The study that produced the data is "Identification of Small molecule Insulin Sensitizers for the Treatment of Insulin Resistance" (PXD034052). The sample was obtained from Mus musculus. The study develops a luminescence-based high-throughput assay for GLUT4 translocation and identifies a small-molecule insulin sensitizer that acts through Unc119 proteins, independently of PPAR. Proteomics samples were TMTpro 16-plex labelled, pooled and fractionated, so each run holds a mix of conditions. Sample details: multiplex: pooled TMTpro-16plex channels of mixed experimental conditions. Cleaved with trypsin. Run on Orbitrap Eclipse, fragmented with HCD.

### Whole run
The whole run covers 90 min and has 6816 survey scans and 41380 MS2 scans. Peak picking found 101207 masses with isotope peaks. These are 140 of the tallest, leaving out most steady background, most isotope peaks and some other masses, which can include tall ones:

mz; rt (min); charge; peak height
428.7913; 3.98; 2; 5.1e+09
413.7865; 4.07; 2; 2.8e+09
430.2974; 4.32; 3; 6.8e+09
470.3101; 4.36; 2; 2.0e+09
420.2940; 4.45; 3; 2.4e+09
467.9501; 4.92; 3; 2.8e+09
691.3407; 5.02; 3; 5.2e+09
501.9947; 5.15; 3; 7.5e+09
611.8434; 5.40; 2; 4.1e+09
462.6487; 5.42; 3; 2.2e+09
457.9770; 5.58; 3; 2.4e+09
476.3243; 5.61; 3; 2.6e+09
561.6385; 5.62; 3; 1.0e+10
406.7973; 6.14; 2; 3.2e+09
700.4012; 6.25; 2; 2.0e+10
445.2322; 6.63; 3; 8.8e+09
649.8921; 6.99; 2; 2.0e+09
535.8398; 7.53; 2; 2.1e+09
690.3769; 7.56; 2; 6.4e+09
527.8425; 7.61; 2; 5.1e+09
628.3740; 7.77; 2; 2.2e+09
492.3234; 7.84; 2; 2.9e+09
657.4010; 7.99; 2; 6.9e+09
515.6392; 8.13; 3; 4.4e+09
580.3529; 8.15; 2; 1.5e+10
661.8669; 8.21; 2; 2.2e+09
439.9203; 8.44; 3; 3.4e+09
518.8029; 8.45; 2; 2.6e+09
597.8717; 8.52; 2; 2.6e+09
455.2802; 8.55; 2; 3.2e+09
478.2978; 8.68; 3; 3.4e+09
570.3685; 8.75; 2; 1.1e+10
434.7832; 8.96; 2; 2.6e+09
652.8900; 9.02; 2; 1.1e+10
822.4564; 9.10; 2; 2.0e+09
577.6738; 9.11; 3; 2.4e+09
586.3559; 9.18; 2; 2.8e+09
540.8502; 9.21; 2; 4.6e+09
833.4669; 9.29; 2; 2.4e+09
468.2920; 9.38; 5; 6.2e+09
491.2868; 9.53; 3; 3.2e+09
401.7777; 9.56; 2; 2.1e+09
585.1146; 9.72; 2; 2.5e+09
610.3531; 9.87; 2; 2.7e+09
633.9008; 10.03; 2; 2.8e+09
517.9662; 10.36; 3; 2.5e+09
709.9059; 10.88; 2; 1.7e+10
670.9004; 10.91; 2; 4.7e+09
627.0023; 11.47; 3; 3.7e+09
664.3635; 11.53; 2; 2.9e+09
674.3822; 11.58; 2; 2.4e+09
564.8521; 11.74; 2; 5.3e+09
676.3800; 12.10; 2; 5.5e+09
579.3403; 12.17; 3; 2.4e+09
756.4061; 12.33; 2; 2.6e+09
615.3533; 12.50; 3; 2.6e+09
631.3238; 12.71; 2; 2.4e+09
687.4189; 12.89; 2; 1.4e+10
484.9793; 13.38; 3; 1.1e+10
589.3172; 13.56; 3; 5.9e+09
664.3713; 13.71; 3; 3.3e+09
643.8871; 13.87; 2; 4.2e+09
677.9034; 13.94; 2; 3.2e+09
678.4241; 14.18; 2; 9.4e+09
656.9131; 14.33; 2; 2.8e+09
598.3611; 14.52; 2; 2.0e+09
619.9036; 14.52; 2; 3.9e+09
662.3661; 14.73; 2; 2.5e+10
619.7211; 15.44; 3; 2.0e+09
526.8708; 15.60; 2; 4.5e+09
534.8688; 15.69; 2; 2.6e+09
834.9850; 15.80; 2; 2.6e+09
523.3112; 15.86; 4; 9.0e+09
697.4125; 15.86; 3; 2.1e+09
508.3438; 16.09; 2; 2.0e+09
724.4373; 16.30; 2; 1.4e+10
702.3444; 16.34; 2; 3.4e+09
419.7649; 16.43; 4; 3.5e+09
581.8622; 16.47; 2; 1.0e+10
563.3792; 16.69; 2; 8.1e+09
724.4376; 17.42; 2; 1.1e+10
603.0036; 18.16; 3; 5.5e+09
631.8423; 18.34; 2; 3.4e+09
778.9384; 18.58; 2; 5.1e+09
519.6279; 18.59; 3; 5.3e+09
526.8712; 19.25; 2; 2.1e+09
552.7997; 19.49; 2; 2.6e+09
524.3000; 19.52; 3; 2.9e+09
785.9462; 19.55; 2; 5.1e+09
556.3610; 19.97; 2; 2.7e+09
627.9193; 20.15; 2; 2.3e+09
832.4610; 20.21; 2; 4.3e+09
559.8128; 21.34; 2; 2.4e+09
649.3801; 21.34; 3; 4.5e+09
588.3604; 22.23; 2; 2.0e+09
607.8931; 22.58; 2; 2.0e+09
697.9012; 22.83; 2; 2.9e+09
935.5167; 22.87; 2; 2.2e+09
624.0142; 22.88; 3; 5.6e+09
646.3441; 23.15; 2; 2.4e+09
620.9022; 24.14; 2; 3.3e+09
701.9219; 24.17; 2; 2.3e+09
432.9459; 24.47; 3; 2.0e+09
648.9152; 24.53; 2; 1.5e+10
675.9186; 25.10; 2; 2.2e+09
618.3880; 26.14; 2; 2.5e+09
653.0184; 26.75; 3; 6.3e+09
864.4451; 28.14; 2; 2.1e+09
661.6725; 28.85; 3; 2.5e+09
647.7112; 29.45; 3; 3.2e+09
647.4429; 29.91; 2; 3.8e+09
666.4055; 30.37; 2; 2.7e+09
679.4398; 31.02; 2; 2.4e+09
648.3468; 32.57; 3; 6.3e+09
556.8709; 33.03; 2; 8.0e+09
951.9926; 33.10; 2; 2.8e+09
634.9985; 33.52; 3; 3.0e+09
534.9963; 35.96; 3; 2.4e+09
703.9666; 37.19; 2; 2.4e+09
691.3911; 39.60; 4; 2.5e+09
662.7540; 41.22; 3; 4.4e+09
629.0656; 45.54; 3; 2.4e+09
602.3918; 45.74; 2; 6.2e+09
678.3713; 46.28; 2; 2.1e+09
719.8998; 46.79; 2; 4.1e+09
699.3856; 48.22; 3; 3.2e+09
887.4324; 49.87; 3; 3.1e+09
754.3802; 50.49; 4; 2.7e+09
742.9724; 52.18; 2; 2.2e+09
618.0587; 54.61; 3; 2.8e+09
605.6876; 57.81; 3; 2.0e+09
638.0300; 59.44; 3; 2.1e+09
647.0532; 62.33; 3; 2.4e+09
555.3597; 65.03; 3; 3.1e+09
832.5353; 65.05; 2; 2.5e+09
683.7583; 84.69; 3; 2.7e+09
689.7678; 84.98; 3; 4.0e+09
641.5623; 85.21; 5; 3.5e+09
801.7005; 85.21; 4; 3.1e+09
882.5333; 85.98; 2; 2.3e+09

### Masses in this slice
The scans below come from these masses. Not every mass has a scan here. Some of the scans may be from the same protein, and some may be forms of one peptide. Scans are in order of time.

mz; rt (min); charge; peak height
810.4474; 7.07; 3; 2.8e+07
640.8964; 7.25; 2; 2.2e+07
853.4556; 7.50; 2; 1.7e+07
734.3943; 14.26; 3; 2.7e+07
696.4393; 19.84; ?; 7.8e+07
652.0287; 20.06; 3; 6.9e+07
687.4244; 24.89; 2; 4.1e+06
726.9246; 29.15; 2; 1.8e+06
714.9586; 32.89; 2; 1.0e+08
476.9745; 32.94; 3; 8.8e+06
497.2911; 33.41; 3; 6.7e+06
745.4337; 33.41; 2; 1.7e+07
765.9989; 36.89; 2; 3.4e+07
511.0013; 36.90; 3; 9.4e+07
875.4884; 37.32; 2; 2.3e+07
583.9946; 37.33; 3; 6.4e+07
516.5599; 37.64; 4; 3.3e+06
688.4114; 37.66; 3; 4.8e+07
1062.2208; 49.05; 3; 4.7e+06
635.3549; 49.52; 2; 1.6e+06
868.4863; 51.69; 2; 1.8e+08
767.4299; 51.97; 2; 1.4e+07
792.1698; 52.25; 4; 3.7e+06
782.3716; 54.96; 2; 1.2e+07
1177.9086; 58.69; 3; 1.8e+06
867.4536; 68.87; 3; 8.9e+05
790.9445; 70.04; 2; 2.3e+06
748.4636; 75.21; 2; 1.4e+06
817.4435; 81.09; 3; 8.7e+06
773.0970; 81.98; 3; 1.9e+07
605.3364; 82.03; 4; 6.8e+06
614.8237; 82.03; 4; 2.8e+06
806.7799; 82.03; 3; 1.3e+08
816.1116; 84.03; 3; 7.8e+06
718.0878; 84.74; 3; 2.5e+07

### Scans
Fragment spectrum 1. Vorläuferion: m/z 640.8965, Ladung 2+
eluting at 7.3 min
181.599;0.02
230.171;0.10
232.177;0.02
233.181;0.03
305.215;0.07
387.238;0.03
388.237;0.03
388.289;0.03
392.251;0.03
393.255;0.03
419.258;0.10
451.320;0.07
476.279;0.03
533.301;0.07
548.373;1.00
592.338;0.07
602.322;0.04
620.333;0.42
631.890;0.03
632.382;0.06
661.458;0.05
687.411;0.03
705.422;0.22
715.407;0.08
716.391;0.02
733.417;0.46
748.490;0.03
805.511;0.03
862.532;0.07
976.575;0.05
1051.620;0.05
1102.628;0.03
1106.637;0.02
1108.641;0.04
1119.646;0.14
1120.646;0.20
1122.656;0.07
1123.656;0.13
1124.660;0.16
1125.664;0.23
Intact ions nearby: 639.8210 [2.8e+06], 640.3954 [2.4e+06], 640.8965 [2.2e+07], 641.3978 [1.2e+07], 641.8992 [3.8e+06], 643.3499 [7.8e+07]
Candidates, best first:
1. (+304.21)-NGGSIPK(+304.21), probability 99%
From: CGG triplet repeat-binding protein 1 (Cggbp1, Q8BHG9)
Fragment annotation:
ion	m/z
tag ion	305.22
b1	419.26
y1	451.32
b2	476.28
b3	533.30
y2	548.37
a4	592.34
b4-H2O	602.32
b4	620.33
precursor-H2O++	631.89
precursor-NH3++	632.38
y3	661.46
a5	705.42
b5-H2O	715.41
b5-NH3	716.39
b5	733.42
y4	748.49
y5	805.51
y6	862.53

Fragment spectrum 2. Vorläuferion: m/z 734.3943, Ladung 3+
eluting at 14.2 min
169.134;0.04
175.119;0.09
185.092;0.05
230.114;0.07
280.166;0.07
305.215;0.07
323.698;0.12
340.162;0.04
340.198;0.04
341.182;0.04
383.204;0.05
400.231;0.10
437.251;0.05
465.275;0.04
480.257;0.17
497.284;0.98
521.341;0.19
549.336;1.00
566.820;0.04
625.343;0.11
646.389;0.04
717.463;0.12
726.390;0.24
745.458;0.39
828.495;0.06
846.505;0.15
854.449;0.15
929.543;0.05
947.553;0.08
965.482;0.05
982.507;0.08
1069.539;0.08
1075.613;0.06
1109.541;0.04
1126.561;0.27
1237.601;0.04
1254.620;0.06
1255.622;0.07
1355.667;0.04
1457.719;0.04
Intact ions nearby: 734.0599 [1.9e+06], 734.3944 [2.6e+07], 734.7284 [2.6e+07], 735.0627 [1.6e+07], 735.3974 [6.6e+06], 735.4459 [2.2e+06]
Candidates, best first:
1. (+304.21)-PFPVTTQGSQQTQPPQR, probability 99%
From: Poly(A) polymerase alpha (Papola, Q61183)
Fragment annotation:
ion	m/z
y1	175.12
int TQ	230.11
tag ion	305.22
y3-NH3	383.20
y3	400.23
y4-NH3	480.26
y4	497.28
a2	521.34
b2	549.34
y5	625.34
b3	646.39
a4	717.46
y6	726.39
b4	745.46
b5-H2O	828.50
b5	846.51
y7	854.45
b6-H2O	929.54
b6	947.55
y8-NH3	965.48
y8	982.51
y9	1069.54
b7	1075.61
y10-NH3	1109.54
y10	1126.56
y11-NH3	1237.60
y11	1254.62
y11 M+1	1255.62
y12	1355.67

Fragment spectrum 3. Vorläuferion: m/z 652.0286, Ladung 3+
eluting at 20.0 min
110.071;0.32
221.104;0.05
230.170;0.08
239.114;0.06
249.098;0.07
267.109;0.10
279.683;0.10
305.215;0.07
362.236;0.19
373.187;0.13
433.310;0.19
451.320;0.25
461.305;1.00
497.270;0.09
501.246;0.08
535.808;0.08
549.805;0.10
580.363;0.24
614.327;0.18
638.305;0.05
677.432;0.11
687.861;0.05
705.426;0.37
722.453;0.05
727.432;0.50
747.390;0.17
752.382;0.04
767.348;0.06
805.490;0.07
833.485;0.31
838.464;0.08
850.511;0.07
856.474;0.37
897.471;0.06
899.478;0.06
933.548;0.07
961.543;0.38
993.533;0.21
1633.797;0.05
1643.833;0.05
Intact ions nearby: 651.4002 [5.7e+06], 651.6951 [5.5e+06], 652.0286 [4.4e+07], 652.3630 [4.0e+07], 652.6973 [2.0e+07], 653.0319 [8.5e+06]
Candidates, best first:
1. (+304.21)-GVPFQQHEFEK(+304.21), probability 99%
From: Alpha-N-acetylglucosaminidase (Naglu, O88325)
Fragment annotation:
ion	m/z
immonium H	110.07
int HE-CO	239.11
int HE-H2O	249.10
int HE	267.11
tag ion	305.22
b1	362.24
int PFQ	373.19
a2	433.31
y1	451.32
b2	461.31
y5++	497.27
int PFQQ	501.25
b7++	549.81
y2	580.36
b8++	614.33
int PFQQH	638.31
a4	677.43
b9++	687.86
b4	705.43
y3	727.43
y9++	747.39
b10++	752.38
int PFQQHE	767.35
a5	805.49
b5	833.49
y4-H2O	838.46
y4	856.47
a6	933.55
b6	961.54
y5	993.53

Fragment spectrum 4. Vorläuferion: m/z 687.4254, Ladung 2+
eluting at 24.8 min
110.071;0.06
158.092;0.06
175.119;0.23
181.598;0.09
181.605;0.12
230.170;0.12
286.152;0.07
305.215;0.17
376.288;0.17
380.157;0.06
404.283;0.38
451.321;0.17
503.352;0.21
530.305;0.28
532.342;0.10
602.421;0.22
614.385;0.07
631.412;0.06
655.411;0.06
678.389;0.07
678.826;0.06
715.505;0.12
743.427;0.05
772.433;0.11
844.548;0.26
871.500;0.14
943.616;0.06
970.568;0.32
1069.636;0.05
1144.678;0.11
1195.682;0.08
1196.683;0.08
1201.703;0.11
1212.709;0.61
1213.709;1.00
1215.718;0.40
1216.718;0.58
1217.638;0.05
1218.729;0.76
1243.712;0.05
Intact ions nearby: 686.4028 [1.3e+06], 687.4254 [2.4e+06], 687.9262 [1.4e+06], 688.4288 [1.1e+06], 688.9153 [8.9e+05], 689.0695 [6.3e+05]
Candidates, best first:
1. (+304.21)-VVVLEVQQR, probability 99%
From: Ubiquitin carboxyl-terminal hydrolase 19 (Usp19, Q3UJD6)
Fragment annotation:
ion	m/z
y1-NH3	158.09
y1	175.12
y2-NH3	286.15
tag ion	305.22
a1	376.29
b1	404.28
b2	503.35
y4	530.31
b3	602.42
b4	715.51
y6	772.43
b5	844.55
y7	871.50
b6	943.62
y8	970.57

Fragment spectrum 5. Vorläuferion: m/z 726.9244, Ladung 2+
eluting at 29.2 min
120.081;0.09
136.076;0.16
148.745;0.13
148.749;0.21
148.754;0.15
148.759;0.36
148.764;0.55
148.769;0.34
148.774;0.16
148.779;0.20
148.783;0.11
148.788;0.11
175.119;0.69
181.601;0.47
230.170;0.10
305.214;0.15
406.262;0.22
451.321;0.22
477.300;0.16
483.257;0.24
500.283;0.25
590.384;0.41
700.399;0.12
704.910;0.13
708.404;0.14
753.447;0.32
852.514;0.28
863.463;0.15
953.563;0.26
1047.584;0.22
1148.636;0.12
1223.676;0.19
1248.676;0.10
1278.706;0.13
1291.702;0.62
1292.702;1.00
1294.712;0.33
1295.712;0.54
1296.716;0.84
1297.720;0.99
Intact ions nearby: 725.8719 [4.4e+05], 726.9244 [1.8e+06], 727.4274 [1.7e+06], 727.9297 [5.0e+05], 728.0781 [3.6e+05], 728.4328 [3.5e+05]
Candidates, best first:
1. (+304.21)-TALYVTPLDR, probability 99%
From: CGG triplet repeat-binding protein 1 (Cggbp1, Q8BHG9)
Fragment annotation:
ion	m/z
immonium Y	136.08
y1	175.12
tag ion	305.21
b1	406.26
b2	477.30
y4-NH3	483.26
y4	500.28
b3	590.38
y6	700.40
b4	753.45
b5	852.51
y7	863.46
b6	953.56
y9	1047.58

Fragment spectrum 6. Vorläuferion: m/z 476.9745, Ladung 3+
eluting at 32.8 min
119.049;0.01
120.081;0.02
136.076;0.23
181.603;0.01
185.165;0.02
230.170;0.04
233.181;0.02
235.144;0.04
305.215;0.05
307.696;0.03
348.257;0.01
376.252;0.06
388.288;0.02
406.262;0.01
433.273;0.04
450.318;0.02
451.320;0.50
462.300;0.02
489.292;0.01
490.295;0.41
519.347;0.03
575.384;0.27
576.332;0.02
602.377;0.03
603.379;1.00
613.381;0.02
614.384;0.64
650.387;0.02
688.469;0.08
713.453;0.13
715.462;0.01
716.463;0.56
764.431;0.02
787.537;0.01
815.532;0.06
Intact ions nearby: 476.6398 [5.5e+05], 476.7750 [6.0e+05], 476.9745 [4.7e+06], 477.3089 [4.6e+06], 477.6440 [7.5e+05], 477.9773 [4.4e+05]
Candidates, best first:
1. (+304.21)-AGGLLVYK(+304.21), probability 99%
From: Alpha-N-acetylglucosaminidase (Naglu, O88325)
Fragment annotation:
ion	m/z
immonium Y	136.08
tag ion	305.22
y2++	307.70
a1	348.26
b1	376.25
b2	433.27
y1	451.32
a3	462.30
b3	490.30
a4	575.38
b4	603.38
y2	614.38
a5	688.47
y3	713.45
b5	716.46
a6	787.54
b6	815.53

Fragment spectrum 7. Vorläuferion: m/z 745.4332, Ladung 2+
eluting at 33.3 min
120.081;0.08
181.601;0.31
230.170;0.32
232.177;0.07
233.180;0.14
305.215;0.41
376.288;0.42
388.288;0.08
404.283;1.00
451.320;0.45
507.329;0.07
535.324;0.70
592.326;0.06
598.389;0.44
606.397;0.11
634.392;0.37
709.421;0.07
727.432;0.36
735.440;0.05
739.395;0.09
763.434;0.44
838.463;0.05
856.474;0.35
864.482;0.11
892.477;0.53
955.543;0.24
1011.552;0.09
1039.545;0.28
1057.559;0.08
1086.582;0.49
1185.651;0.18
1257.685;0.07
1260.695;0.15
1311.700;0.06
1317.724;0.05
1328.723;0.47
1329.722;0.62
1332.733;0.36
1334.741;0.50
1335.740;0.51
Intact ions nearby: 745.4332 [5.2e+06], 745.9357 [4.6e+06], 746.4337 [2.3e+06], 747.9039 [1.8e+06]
Candidates, best first:
1. (+304.21)-VMVEEFK(+304.21), probability 99%
From: Poly(A) polymerase alpha (Papola, Q61183) (or a close relative)
Fragment annotation:
ion	m/z
immonium F	120.08
tag ion	305.22
a1	376.29
b1	404.28
y1	451.32
a2	507.33
b2	535.32
y2	598.39
a3	606.40
b3	634.39
y3-H2O	709.42
y3	727.43
a4	735.44
b4	763.43
y4-H2O	838.46
y4	856.47
a5	864.48
b5	892.48
y5	955.54
a6	1011.55
b6	1039.55
y6	1086.58

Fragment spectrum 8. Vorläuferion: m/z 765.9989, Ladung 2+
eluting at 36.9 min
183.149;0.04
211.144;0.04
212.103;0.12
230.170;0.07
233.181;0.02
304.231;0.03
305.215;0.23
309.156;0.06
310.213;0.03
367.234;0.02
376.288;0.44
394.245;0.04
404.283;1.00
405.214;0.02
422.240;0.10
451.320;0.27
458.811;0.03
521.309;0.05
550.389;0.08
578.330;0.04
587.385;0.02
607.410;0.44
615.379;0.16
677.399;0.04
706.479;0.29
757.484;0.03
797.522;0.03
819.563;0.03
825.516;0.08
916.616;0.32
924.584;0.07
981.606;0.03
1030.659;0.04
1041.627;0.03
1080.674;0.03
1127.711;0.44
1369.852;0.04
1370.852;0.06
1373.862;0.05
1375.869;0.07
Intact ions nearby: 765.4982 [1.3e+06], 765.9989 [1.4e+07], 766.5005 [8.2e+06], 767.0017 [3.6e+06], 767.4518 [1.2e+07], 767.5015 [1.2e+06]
Candidates, best first:
1. (+304.21)-VPNPIVGVK(+304.21), probability 99%
From: Poly(A) polymerase alpha (Papola, Q61183)
Fragment annotation:
ion	m/z
int PI-CO	183.15
int PI	211.14
int PN	212.10
tag ion	305.22
int PNP	309.16
int PIV	310.21
int PIVG	367.23
a1	376.29
b1	404.28
int PNPI	422.24
y1	451.32
y6++	458.81
int PNPIV	521.31
y2	550.39
int PNPIVG	578.33
a3	587.39
y3	607.41
b3	615.38
y4	706.48
precursor-NH3++	757.48
a5	797.52
y5	819.56
b5	825.52
y6	916.62
b6	924.58
b7	981.61
y7	1030.66
b8	1080.67
y8	1127.71

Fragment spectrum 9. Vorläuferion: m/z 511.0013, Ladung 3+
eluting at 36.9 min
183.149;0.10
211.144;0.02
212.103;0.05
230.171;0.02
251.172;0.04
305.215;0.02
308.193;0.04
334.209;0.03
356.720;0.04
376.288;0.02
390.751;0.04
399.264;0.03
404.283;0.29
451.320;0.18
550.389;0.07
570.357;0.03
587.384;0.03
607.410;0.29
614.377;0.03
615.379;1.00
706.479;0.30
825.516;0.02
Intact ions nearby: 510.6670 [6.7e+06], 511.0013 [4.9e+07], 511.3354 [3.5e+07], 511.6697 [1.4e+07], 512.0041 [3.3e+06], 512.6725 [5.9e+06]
The same neutral mass as scan 8, in a different charge state and at about the same time. The peaks in common include that scan's b1, b3, b5, y1, y2, y3 and y4.
Candidates, best first:
1. (+304.21)-VPNPIVGVK(+304.21), probability 99%
From: Poly(A) polymerase alpha (Papola, Q61183)
Fragment annotation:
ion	m/z
int PI-CO	183.15
int PI	211.14
int PN	212.10
tag ion	305.22
a1	376.29
b1	404.28
y1	451.32
y2	550.39
a3	587.38
y3	607.41
b3	615.38
y4	706.48
b5	825.52

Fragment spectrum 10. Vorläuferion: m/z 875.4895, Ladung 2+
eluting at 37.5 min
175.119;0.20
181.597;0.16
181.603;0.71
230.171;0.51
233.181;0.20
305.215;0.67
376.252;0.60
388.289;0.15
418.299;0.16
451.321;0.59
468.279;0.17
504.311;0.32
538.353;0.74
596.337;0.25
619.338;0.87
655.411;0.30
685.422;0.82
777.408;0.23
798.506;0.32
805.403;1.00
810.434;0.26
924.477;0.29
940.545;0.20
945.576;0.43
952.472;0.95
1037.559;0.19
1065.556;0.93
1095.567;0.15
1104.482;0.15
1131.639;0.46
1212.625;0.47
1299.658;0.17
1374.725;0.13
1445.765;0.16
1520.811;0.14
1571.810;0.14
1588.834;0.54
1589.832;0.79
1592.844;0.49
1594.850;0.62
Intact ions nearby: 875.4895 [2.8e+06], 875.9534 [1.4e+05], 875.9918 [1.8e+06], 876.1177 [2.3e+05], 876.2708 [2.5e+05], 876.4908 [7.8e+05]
Candidates, best first:
1. (+304.21)-AQDGEFIFSK(+304.21), probability 99%
From: Prostaglandin F2 receptor negative regulator (Ptgfrn, Q9WV91)
Fragment annotation:
ion	m/z
tag ion	305.22
b1	376.25
y1	451.32
b2	504.31
y2	538.35
b3	619.34
y3	685.42
a5	777.41
y4	798.51
b5	805.40
a6	924.48
y5	945.58
b6	952.47
a7	1037.56
b7	1065.56
y7	1131.64
b8	1212.63
b9	1299.66
y9	1374.73

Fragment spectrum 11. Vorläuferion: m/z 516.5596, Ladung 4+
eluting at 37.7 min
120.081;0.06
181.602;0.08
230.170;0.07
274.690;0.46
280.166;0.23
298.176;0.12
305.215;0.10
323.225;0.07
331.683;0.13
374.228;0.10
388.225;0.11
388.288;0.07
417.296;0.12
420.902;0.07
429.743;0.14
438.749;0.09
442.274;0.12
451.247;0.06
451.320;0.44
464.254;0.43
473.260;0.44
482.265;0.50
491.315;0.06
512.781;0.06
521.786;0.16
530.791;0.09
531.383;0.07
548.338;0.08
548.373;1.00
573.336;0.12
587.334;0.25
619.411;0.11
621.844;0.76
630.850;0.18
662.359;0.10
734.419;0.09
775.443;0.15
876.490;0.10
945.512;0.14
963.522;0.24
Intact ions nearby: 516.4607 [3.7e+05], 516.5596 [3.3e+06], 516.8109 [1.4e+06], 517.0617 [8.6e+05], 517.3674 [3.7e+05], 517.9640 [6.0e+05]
Candidates, best first:
1. (+304.21)-HYGITSPISLAAPK(+304.21), probability 99%
From: Poly(A) polymerase alpha (Papola, Q61183)
Fragment annotation:
ion	m/z
y2++	274.69
int SPI-H2O	280.17
int SPI	298.18
tag ion	305.22
b3++	331.68
b4++	388.23
b5-H2O++	429.74
b5++	438.75
b1	442.27
y1	451.32
b6-H2O++	473.26
b6++	482.27
b7-H2O++	521.79
b7++	530.79
y2	548.37
b8++	587.33
y3	619.41
b9-H2O++	621.84
b9++	630.85
b3	662.36
b4	775.44
b5	876.49
b6-H2O	945.51
b6	963.52

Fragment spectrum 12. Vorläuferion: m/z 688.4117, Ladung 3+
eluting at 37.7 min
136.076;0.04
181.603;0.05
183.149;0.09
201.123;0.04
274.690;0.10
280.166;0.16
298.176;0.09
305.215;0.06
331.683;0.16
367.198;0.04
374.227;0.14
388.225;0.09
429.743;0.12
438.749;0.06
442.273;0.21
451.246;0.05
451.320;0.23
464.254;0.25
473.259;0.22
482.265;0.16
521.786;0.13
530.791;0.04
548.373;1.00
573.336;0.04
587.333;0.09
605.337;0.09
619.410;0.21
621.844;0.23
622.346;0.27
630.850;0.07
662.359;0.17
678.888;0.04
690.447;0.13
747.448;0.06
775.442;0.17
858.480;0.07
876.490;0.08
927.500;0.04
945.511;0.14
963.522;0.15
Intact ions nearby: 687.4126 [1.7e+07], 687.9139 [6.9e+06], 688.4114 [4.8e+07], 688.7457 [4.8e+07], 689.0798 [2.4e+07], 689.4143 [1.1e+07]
The same neutral mass as scan 11, at another charge and at about the same time. The peaks in common include that scan's b6++, b7++, b8++, b9++, y1, y2, y2++ and y3.
Candidates, best first:
1. (+304.21)-HYGITSPISLAAPK(+304.21), probability 99%
From: Poly(A) polymerase alpha (Papola, Q61183)
Fragment annotation:
ion	m/z
immonium Y	136.08
int IS	201.12
y2++	274.69
int SPI-H2O	280.17
int SPI	298.18
tag ion	305.22
b3++	331.68
b4++	388.23
b5-H2O++	429.74
b5++	438.75
b1	442.27
y1	451.32
b6-H2O++	473.26
b6++	482.27
b7-H2O++	521.79
b7++	530.79
y2	548.37
b8++	587.33
b2	605.34
y3	619.41
b9-H2O++	621.84
b9-H2O++ M+1	622.35
b9++	630.85
b3	662.36
y4	690.45
a4	747.45
b4	775.44
b5-H2O	858.48
b5	876.49
b6-H2O	945.51
b6	963.52

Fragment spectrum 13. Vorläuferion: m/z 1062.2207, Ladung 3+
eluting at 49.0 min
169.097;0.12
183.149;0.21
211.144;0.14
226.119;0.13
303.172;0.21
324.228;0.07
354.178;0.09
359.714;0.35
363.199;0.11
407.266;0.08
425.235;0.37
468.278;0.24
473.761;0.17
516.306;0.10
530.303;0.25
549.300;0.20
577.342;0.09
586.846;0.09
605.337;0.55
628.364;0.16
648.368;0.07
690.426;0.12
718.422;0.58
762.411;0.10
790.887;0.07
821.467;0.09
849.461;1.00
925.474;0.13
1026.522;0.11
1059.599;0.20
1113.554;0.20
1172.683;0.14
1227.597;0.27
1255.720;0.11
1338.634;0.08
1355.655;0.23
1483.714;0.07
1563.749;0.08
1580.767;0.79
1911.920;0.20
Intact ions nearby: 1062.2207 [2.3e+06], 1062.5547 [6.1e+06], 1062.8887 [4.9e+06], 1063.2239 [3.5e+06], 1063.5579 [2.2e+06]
Candidates, best first:
1. (+304.21)-YHLMPIITPAYPQQNSTYNVSVSTR, probability 99%
From: Poly(A) polymerase alpha (Papola, Q61183) (or a close relative)
Fragment annotation:
ion	m/z
int PA	169.10
int PI-CO	183.15
int PI	211.14
int PQ	226.12
b2++	303.17
int PII	324.23
int PQQ	354.18
b3++	359.71
y3	363.20
b4++	425.24
b1	468.28
b5++	473.76
b6++	530.30
y5	549.30
a2	577.34
b7++	586.85
b2	605.34
b8-H2O++	628.36
y6	648.37
a3	690.43
b3	718.42
y7	762.41
y14++	790.89
a4	821.47
b4	849.46
y8	925.47
y9	1026.52
b6	1059.60
y10	1113.55
b7	1172.68
y11	1227.60
b8-H2O	1255.72
y12-NH3	1338.63
y12	1355.66
y13	1483.71
y14-NH3	1563.75
y14	1580.77
y17	1911.92

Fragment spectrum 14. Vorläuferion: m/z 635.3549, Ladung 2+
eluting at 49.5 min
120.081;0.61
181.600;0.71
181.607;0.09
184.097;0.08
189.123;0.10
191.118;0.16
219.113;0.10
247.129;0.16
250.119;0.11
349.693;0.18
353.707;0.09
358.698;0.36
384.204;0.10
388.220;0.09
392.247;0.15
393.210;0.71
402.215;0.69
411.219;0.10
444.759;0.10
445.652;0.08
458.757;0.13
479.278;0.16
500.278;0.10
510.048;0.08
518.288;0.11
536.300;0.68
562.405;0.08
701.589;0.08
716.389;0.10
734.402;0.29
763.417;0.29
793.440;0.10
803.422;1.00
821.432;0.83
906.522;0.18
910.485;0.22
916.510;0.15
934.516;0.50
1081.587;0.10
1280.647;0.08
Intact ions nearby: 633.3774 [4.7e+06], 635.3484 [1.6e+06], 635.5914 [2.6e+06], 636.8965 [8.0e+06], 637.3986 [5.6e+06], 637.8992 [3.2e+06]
Candidates, best first:
1. (+304.21)-SSGPTSLFAV, probability 99%
From: Heterogeneous nuclear ribonucleoprotein U (Hnrnpu, Q8VEK3)
Fragment annotation:
ion	m/z
immonium F	120.08
y2	189.12
int FA-CO	191.12
int FA	219.11
b1	392.25
b2	479.28
b3-H2O	518.29
b3	536.30
b5-H2O	716.39
b5	734.40
a6	793.44
b6-H2O	803.42
b6	821.43
a7	906.52
b7-H2O	916.51
b7	934.52
b8	1081.59

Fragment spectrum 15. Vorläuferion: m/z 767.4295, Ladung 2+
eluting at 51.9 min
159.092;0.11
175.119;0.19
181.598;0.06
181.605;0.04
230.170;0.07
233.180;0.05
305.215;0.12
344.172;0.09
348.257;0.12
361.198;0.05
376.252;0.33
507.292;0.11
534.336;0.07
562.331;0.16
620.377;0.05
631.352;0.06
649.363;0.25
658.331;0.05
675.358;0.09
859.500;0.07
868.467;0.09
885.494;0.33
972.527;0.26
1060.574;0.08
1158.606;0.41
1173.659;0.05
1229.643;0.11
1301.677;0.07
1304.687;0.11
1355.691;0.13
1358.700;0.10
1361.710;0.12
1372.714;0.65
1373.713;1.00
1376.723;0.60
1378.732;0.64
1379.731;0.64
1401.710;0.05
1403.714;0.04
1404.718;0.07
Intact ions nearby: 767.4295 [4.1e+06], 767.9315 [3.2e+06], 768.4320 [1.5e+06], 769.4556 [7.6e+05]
Candidates, best first:
1. (+304.21)-AWSPIGGSLWR, probability 99%
From: Prostaglandin F2 receptor negative regulator (Ptgfrn, Q9WV91)
Fragment annotation:
ion	m/z
immonium W	159.09
y1	175.12
tag ion	305.22
y2-NH3	344.17
a1	348.26
y2	361.20
b1	376.25
a2	534.34
b2	562.33
b3-H2O	631.35
b3	649.36
y6-NH3	658.33
y6	675.36
b5	859.50
y8-NH3	868.47
y8	885.49
y9	972.53
b8	1060.57
y10	1158.61
b9	1173.66

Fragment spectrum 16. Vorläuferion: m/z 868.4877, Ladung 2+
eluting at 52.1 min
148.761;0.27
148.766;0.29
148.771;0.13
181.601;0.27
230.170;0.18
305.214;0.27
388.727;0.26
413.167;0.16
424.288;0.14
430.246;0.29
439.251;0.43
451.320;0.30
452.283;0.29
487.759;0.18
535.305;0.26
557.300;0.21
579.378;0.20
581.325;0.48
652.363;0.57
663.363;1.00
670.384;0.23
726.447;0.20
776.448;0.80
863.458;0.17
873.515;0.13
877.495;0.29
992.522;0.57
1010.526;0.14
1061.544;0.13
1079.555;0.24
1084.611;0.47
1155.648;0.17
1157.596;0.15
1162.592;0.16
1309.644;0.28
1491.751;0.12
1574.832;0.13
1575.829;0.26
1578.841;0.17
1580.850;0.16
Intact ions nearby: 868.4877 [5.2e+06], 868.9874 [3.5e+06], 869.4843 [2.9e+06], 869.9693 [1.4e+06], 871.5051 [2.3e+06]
Candidates, best first:
1. (+304.21)-FEAPNFFQK(+304.21), probability 99%
From: Poly(A) polymerase alpha (Papola, Q61183)
Fragment annotation:
ion	m/z
tag ion	305.21
a1	424.29
y1	451.32
b1	452.28
y2	579.38
b2	581.33
b3	652.36
y3	726.45
b5	863.46
y4	873.52
b6-H2O	992.52
b6	1010.53
y6	1084.61
y7	1155.65
b7	1157.60

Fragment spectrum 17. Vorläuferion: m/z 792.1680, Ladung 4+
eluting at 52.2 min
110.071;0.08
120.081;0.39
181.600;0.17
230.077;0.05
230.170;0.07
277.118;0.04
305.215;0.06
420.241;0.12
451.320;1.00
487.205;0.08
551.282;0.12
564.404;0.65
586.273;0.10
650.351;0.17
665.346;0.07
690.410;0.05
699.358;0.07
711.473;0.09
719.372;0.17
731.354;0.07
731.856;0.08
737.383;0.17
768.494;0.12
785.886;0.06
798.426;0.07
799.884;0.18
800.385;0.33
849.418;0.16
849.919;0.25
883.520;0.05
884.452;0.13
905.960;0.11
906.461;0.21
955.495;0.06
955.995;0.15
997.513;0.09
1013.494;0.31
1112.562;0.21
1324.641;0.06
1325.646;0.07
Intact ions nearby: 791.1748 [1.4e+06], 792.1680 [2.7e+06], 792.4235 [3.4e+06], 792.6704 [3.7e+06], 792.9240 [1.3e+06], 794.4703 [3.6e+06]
Candidates, best first:
1. (+304.21)-DMVSFEVPDHHVLVTASNDGFIK(+304.21), probability 99%
From: p21-activated protein kinase-interacting protein 1 (Pak1ip1, Q9DCE5)
Fragment annotation:
ion	m/z
immonium H	110.07
immonium F	120.08
int ND	230.08
int FE	277.12
tag ion	305.22
b1	420.24
y1	451.32
int PDHH	487.21
b2	551.28
y2	564.40
int PDHHV	586.27
b3	650.35
int PDHHVL	699.36
y3	711.47
b4-H2O	719.37
b10++	731.35
b10++ M+1	731.86
b4	737.38
y4	768.49
b11++	799.88
b11++ M+1	800.39
b12++	849.42
b12++ M+1	849.92
y5	883.52
b5	884.45
b13++	905.96
b13++ M+1	906.46
b14++	955.50
b6	1013.49
b7	1112.56
b9	1324.64
b9 M+1	1325.65

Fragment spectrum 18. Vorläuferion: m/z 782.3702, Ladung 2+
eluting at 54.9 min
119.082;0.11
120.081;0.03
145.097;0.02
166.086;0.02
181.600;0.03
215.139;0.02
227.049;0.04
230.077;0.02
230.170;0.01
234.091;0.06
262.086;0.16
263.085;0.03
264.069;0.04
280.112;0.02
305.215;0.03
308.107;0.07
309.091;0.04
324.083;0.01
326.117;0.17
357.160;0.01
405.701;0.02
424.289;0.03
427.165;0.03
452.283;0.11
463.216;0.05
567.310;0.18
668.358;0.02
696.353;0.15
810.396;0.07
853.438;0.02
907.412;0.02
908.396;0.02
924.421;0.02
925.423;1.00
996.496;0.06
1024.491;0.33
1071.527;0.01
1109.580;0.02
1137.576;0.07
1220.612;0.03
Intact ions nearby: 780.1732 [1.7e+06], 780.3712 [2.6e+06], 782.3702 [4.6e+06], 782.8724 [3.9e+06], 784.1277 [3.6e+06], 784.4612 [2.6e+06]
Candidates, best first:
1. (+304.21)-FDENDVITC(+57.02)F, probability 99%
From: Heterogeneous nuclear ribonucleoprotein U (Hnrnpu, Q8VEK3)
Fragment annotation:
ion	m/z
immonium F	120.08
y1	166.09
int IT	215.14
int ND	230.08
int TC(+57.02)-CO	234.09
int TC(+57.02)	262.09
tag ion	305.22
y2-H2O	308.11
y2	326.12
a1	424.29
y3	427.17
b1	452.28
b2	567.31
a3	668.36
b3	696.35
b4	810.40
b5-H2O	907.41
b5-NH3	908.40
b5	925.42
a6	996.50
b6	1024.49
a7	1109.58
b7	1137.58
b8-H2O	1220.61

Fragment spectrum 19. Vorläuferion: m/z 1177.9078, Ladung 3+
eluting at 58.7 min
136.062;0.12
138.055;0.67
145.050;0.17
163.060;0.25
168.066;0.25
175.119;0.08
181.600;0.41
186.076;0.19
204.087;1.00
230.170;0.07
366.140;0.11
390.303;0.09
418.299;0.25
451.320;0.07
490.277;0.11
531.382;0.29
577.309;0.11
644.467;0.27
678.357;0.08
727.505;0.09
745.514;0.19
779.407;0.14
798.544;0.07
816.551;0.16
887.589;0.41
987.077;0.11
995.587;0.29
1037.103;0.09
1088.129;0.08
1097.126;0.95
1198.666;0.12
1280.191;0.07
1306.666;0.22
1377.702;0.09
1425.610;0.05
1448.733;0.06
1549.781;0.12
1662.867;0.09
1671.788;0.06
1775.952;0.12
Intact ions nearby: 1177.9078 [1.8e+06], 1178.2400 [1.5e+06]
Candidates, best first:
1. (+304.21)-LLLTAAPN(+1540.53)LTTSPAFR as its M+1 isotope, probability 90%
From: Alpha-N-acetylglucosaminidase (Naglu, O88325)
Fragment annotation:
ion	m/z
HexNAc fragment	138.06
HexNAc-2H2O	168.07
y1	175.12
HexNAc-H2O	186.08
HexNAc	204.09
HexHexNAc	366.14
a1	390.30
b1	418.30
y4	490.28
b2	531.38
y5	577.31
b3	644.47
y6	678.36
b4-H2O	727.51
b4	745.51
y7	779.41
b5-H2O	798.54
b5	816.55
b6	887.59
Y0++	995.59
Y1++	1097.13
Y2++	1198.67

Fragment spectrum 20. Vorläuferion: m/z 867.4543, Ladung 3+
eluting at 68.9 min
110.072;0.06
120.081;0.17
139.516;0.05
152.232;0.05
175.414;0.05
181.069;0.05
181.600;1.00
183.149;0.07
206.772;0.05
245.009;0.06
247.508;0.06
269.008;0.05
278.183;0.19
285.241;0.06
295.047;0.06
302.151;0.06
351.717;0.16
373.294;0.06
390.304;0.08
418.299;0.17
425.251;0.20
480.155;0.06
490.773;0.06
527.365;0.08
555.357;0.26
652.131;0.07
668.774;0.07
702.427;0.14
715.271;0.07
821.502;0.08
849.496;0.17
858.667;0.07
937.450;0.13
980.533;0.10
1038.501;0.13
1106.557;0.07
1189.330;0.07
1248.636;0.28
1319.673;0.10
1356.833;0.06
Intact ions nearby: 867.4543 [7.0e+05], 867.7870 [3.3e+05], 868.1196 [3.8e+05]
Candidates, best first:
1. (+304.21)-LHFFMPGFAPLTAQGSQQYR, probability 90%
From: Tubulin beta-1 chain (Tubb1, A2AQ07)
Fragment annotation:
ion	m/z
immonium H	110.07
immonium F	120.08
b2++	278.18
int PGF	302.15
b3++	351.72
a1	390.30
b1	418.30
b4++	425.25
b5++	490.77
a2	527.37
b2	555.36
b3	702.43
a4	821.50
b4	849.50
y8	937.45
b5	980.53
y9	1038.50
y11	1248.64
y12	1319.67

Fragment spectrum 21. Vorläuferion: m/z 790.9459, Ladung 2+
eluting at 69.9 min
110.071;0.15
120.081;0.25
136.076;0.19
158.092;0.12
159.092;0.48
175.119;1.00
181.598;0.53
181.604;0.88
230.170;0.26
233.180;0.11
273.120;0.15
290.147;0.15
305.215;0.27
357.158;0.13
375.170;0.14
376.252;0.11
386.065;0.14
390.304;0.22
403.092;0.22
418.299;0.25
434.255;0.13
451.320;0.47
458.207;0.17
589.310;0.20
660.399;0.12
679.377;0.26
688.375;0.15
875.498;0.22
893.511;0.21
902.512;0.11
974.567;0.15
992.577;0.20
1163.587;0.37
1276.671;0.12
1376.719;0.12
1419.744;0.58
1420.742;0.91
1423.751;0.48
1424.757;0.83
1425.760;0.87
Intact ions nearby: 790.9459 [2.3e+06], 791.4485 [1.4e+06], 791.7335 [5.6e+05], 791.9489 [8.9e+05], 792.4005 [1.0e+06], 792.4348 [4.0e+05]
Candidates, best first:
1. (+304.21)-LTC(+57.02)LTVWLDR, probability 99%
From: p21-activated protein kinase-interacting protein 1 (Pak1ip1, Q9DCE5)
Fragment annotation:
ion	m/z
y1-NH3	158.09
immonium W	159.09
y1	175.12
y2-NH3	273.12
y2	290.15
tag ion	305.22
int TC(+57.02)L-H2O	357.16
int TC(+57.02)L	375.17
a1	390.30
b1	418.30
y4	589.31
b3	679.38
y5	688.38
b5-H2O	875.50
b5	893.51
y7	902.51
b6-H2O	974.57
b6	992.58
y9	1163.59

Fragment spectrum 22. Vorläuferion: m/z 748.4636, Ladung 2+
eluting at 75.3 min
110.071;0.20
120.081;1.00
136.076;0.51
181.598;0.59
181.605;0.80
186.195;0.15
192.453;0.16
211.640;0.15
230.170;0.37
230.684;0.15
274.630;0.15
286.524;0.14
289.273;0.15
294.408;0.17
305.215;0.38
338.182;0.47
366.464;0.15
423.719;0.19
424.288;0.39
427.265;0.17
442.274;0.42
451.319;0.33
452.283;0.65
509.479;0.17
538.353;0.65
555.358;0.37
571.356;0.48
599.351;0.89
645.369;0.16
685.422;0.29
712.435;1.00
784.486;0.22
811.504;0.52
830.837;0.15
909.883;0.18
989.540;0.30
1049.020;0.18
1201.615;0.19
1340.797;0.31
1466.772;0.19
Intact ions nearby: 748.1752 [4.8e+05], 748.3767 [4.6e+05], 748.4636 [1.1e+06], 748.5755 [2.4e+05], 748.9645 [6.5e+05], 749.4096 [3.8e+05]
Candidates, best first:
1. (+304.21)-FFLVFSK(+304.21), probability 98%
From: Poly(A) polymerase alpha (Papola, Q61183) (or a close relative)
Fragment annotation:
ion	m/z
immonium F	120.08
tag ion	305.22
a1	424.29
y1	451.32
b1	452.28
y2	538.35
a2	571.36
b2	599.35
y3	685.42
b3	712.44
y4	784.49
b4	811.50

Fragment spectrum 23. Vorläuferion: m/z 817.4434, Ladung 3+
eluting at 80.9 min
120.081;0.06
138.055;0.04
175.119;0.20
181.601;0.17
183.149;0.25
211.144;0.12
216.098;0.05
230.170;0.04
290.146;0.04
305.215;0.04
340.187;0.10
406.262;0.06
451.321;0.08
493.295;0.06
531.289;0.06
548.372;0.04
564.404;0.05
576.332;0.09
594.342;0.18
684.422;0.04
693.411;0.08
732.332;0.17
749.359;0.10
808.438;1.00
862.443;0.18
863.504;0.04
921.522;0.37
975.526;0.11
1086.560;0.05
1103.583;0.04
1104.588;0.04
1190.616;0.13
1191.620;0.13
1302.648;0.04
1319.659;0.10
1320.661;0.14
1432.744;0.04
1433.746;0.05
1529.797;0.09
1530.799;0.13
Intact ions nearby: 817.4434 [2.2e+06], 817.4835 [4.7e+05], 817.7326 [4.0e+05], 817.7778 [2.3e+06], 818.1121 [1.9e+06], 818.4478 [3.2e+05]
Candidates, best first:
1. (+304.21)-TSTVDLPIESQLLW(+31.99)QLDR, probability 90%
From: Heat shock 70 kDa protein 4 (Hspa4, Q571M2)
Fragment annotation:
ion	m/z
y1	175.12
int LP-CO	183.15
int LP	211.14
int SQ	216.10
y2	290.15
tag ion	305.22
int PIE	340.19
b1	406.26
b2	493.30
y4	531.29
b3-H2O	576.33
b3	594.34
b4	693.41
y5-NH3	732.33
y5	749.36
b5	808.44
y6	862.44
b6	921.52
y7	975.53
y8-NH3	1086.56
y8	1103.58
y8 M+1	1104.59
y9	1190.62
y9 M+1	1191.62
y10	1319.66
y10 M+1	1320.66
y11	1432.74
y11 M+1	1433.75
y12	1529.80
y12 M+1	1530.80

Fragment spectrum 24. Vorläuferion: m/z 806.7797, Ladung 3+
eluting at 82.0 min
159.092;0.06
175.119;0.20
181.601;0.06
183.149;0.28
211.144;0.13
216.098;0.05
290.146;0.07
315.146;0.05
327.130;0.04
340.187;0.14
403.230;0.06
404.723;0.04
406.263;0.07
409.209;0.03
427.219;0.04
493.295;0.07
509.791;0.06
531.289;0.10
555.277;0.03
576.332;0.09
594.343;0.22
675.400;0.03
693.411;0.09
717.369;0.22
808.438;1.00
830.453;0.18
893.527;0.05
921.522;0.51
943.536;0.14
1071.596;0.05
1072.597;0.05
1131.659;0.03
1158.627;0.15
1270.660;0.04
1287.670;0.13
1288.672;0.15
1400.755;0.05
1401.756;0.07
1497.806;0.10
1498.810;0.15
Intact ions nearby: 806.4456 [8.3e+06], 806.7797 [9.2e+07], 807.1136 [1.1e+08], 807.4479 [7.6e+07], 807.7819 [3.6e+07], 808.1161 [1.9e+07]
Compared with scan 23, this peptide measures about 31.99 Da lighter. Recurring here: that scan's b2, b3, b4, b5, b6, y1, y2 and y4. Moved by the same mass: scan 23's y5 to 717.37, y6 to 830.45, y7 to 943.54, y8 to 1071.60, y9 to 1158.63.
Candidates, best first:
1. (+304.21)-TSTVDLPIESQLLWQLDR, probability 99%
From: Heat shock 70 kDa protein 4 (Hspa4, Q571M2)
Fragment annotation:
ion	m/z
immonium W	159.09
y1	175.12
int LP-CO	183.15
int LP	211.14
int SQ	216.10
y2	290.15
int WQ	315.15
int PIE	340.19
y3	403.23
b1	406.26
int PIES	427.22
b2	493.30
y4	531.29
int PIESQ	555.28
b3-H2O	576.33
b3	594.34
b4-H2O	675.40
b4	693.41
y5	717.37
b5	808.44
y6	830.45
a6	893.53
b6	921.52
y7	943.54
y8	1071.60
y8 M+1	1072.60
b8	1131.66
y9	1158.63
y10	1287.67
y10 M+1	1288.67
y11	1400.76
y11 M+1	1401.76
y12	1497.81
y12 M+1	1498.81

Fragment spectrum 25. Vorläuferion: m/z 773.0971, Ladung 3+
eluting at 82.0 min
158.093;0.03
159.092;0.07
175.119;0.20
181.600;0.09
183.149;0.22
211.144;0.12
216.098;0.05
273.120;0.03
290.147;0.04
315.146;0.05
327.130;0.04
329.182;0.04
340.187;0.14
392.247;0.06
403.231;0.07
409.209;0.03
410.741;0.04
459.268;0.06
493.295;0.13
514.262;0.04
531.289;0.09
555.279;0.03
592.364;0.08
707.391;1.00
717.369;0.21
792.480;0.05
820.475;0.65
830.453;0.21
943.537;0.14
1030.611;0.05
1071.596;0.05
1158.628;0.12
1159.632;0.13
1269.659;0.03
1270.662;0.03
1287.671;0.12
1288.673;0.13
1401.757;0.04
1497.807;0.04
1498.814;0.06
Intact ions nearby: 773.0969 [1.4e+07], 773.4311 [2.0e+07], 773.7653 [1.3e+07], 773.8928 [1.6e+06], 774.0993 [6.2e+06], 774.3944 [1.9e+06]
Relative to scan 24, the neutral mass is about 101.05 Da lighter. The peaks in common include scan 24's y4, y5, y6, y7, y8, y9, y10 and y12. Shifted by that mass: that scan's b2 to 392.25 (b1 here), b3 to 493.30 (b2 here), b4 to 592.36 (b3 here), b5 to 707.39 (b4 here), b6 to 820.48 (b5 here).
Candidates, best first:
1. (+304.21)-STVDLPIESQLLWQLDR, probability 99%
From: Heat shock 70 kDa protein 4 (Hspa4, Q571M2)
Fragment annotation:
ion	m/z
y1-NH3	158.09
immonium W	159.09
y1	175.12
int LP-CO	183.15
int LP	211.14
int SQ	216.10
y2-NH3	273.12
y2	290.15
int WQ	315.15
int SQL	329.18
int PIE	340.19
b1	392.25
y3	403.23
b2	493.30
y4-NH3	514.26
y4	531.29
int PIESQ	555.28
b3	592.36
b4	707.39
y5	717.37
a5	792.48
b5	820.48
y6	830.45
y7	943.54
b7	1030.61
y8	1071.60
y9	1158.63
y9 M+1	1159.63
y10-H2O	1269.66
y10-H2O M+1	1270.66
y10	1287.67
y10 M+1	1288.67
y12	1497.81
y12 M+1	1498.81

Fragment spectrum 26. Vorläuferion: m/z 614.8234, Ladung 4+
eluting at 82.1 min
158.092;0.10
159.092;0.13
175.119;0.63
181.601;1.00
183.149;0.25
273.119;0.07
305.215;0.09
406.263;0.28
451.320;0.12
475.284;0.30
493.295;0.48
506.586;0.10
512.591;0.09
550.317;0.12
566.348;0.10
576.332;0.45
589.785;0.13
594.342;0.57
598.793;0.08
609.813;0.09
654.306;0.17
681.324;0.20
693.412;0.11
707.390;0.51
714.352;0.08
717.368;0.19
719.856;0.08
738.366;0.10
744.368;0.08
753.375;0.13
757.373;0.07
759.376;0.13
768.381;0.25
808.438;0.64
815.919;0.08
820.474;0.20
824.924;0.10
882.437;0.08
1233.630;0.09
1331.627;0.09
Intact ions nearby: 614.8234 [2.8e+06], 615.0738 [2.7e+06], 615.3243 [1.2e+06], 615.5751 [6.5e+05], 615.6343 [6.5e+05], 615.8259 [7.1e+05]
Compared with scan 24, the neutral mass is about 37.95 Da heavier. Shared peaks include that scan's b1, b2, b3, b4, b5, y1 and y5.
Candidates, best first:
1. (+304.21)-TSTVDLPIESQLLWQLDR plus a calcium ion in place of two protons (+37.947 Da), site not determined, probability 90%
From: Heat shock 70 kDa protein 4 (Hspa4, Q571M2)
Fragment annotation:
ion	m/z
y1-NH3	158.09
immonium W	159.09
y1	175.12
y2-NH3	273.12
tag ion	305.22
b1	406.26
b2-H2O	475.28
b2	493.30
a3	566.35
b3-H2O	576.33
b3	594.34
y10-H2O++	654.31
b4	693.41
y5	717.37
y11++	719.86
y12-H2O++	759.38
y12++	768.38
b5	808.44
y13-H2O++	815.92
y13++	824.92
y14++	882.44

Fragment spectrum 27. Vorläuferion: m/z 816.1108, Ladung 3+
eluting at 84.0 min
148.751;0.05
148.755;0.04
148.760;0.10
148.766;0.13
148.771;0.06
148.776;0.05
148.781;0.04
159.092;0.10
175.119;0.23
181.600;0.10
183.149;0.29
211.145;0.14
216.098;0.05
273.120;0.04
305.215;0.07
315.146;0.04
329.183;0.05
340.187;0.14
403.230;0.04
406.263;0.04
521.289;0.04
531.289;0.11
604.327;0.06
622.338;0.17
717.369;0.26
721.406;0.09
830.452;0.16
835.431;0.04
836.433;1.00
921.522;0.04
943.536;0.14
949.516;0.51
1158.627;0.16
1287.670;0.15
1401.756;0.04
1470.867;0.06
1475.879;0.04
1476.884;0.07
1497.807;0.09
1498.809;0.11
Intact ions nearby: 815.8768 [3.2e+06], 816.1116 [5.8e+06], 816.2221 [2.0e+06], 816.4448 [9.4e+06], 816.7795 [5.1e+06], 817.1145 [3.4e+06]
Relative to scan 24, this peptide measures about 27.99 Da heavier. Shared peaks include that scan's y3, y4, y5, y6, y7, y9, y10 and y12. Shifted by that mass: that scan's b2 to 521.29, b3 to 622.34, b4 to 721.41, b5 to 836.43, b6 to 949.52.
Candidates, best first:
1. (+304.21)-TS(+27.99)TVDLPIESQLLWQLDR, probability 80%
2. (+304.21)-T(+27.99)STVDLPIESQLLWQLDR, probability 5%
Too few site-determining ions to place the modification firmly.
From: Heat shock 70 kDa protein 4 (Hspa4, Q571M2)
Fragment annotation under the best match:
ion	m/z
immonium W	159.09
y1	175.12
int LP-CO	183.15
int LP	211.15
int SQ	216.10
y2-NH3	273.12
tag ion	305.22
int WQ	315.15
int SQL	329.18
int PIE	340.19
y3	403.23
b1	406.26
b2	521.29
y4	531.29
b3-H2O	604.33
b3	622.34
y5	717.37
b4	721.41
y6	830.45
b5	836.43
a6	921.52
y7	943.54
b6	949.52
y9	1158.63
y10	1287.67
y12	1497.81
y12 M+1	1498.81

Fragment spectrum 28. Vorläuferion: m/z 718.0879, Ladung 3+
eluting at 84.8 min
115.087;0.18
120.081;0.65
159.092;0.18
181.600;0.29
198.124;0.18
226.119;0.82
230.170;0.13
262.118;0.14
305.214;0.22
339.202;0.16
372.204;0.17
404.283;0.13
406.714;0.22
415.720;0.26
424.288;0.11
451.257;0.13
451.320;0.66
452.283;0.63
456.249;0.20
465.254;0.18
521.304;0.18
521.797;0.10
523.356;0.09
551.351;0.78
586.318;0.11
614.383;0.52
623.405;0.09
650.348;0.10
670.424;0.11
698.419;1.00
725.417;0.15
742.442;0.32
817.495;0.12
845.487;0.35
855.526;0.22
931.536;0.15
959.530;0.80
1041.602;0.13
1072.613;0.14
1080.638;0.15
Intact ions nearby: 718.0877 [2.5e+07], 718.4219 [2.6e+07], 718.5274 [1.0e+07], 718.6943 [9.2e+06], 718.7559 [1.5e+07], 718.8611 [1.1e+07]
Candidates, best first:
1. (+304.21)-FVFFNIPQIQYK(+304.21), probability 99%
From: Small ribosomal subunit protein mS25 (Mrps25, Q9D125)
Fragment annotation:
ion	m/z
immonium F	120.08
int PQ-CO	198.12
int PQ	226.12
int FN	262.12
tag ion	305.21
int IPQ	339.20
a1	424.29
y1	451.32
b1	452.28
a2	523.36
b2	551.35
y2	614.38
a3	670.42
b3	698.42
y3-NH3	725.42
y3	742.44
a4	817.50
b4	845.49
y4	855.53
a5	931.54
b5	959.53
b6	1072.61
y6	1080.64

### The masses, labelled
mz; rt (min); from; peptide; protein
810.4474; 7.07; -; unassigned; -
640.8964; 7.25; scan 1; (+304.21)-NGGSIPK(+304.21); Cggbp1
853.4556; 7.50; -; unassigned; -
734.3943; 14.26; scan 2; (+304.21)-PFPVTTQGSQQTQPPQR; Papola
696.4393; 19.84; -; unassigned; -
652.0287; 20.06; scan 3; (+304.21)-GVPFQQHEFEK(+304.21); Naglu
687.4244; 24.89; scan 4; (+304.21)-VVVLEVQQR; Usp19
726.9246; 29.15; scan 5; (+304.21)-TALYVTPLDR; Cggbp1
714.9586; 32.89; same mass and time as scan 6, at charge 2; (+304.21)-AGGLLVYK(+304.21); Naglu
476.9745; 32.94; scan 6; (+304.21)-AGGLLVYK(+304.21); Naglu
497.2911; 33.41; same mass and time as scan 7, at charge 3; (+304.21)-VMVEEFK(+304.21); Papola (or a close relative)
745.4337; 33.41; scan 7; (+304.21)-VMVEEFK(+304.21); Papola (or a close relative)
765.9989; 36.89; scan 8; (+304.21)-VPNPIVGVK(+304.21); Papola
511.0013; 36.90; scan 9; (+304.21)-VPNPIVGVK(+304.21); Papola
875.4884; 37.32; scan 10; (+304.21)-AQDGEFIFSK(+304.21); Ptgfrn
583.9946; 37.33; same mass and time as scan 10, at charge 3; (+304.21)-AQDGEFIFSK(+304.21); Ptgfrn
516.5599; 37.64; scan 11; (+304.21)-HYGITSPISLAAPK(+304.21); Papola
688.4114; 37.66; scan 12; (+304.21)-HYGITSPISLAAPK(+304.21); Papola
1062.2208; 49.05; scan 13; (+304.21)-YHLMPIITPAYPQQNSTYNVSVSTR; Papola (or a close relative)
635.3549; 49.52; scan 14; (+304.21)-SSGPTSLFAV; Hnrnpu
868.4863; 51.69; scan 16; (+304.21)-FEAPNFFQK(+304.21); Papola
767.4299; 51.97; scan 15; (+304.21)-AWSPIGGSLWR; Ptgfrn
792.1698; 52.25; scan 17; (+304.21)-DMVSFEVPDHHVLVTASNDGFIK(+304.21); Pak1ip1
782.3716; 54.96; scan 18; (+304.21)-FDENDVITC(+57.02)F; Hnrnpu
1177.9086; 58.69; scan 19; (+304.21)-LLLTAAPN(+1540.53)LTTSPAFR as its M+1 isotope; Naglu
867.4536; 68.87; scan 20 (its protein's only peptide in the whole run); (+304.21)-LHFFMPGFAPLTAQGSQQYR; Tubb1 (rests on one peptide)
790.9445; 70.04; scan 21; (+304.21)-LTC(+57.02)LTVWLDR; Pak1ip1
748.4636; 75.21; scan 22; (+304.21)-FFLVFSK(+304.21); Papola (or a close relative)
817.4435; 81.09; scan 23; (+304.21)-TSTVDLPIESQLLW(+31.99)QLDR; Hspa4
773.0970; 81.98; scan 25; (+304.21)-STVDLPIESQLLWQLDR; Hspa4
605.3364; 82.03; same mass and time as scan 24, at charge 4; (+304.21)-TSTVDLPIESQLLWQLDR; Hspa4
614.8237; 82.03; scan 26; (+304.21)-TSTVDLPIESQLLWQLDR, carrying a calcium ion in place of two protons (+37.947 Da) at an undetermined site; Hspa4
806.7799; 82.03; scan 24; (+304.21)-TSTVDLPIESQLLWQLDR; Hspa4
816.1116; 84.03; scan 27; (+304.21)-TS(+27.99)TVDLPIESQLLWQLDR (site uncertain); Hspa4
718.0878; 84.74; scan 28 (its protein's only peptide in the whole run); (+304.21)-FVFFNIPQIQYK(+304.21); Mrps25 (rests on one peptide)

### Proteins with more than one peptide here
- Scans 1 and 5: 2 peptides of CGG triplet repeat-binding protein 1 (Cggbp1, Q8BHG9). These scans cover residues 17-26 and 136-142 of its 167 residues.
- Scans 2, 7, 8, 9, 11, 12, 13, 16 and 22: 7 peptides of Poly(A) polymerase alpha (Papola, Q61183). These scans cover residues 2-32, 272-278, 310-334, 336-342, 362-370 and 636-644 of its 739 residues. 3 of the peptides could also come from a close relative.
- Scans 3, 6 and 19: 3 peptides of Alpha-N-acetylglucosaminidase (Naglu, O88325). These scans cover residues 540-555, 592-599 and 687-697 of its 739 residues.
- Scans 10 and 15: 2 peptides of Prostaglandin F2 receptor negative regulator (Ptgfrn, Q9WV91). These scans cover residues 483-492 and 659-669 of its 879 residues.
- Scans 14 and 18: 2 peptides of Heterogeneous nuclear ribonucleoprotein U (Hnrnpu, Q8VEK3). These scans cover residues 182-191 and 376-385 of its 800 residues.
- Scans 17 and 21: 2 peptides of p21-activated protein kinase-interacting protein 1 (Pak1ip1, Q9DCE5). These scans cover residues 250-272 and 296-305 of its 382 residues.
- Scans 23, 24, 25, 26 and 27: 2 peptides of Heat shock 70 kDa protein 4 (Hspa4, Q571M2). These scans cover residues 664-681 of its 930 residues.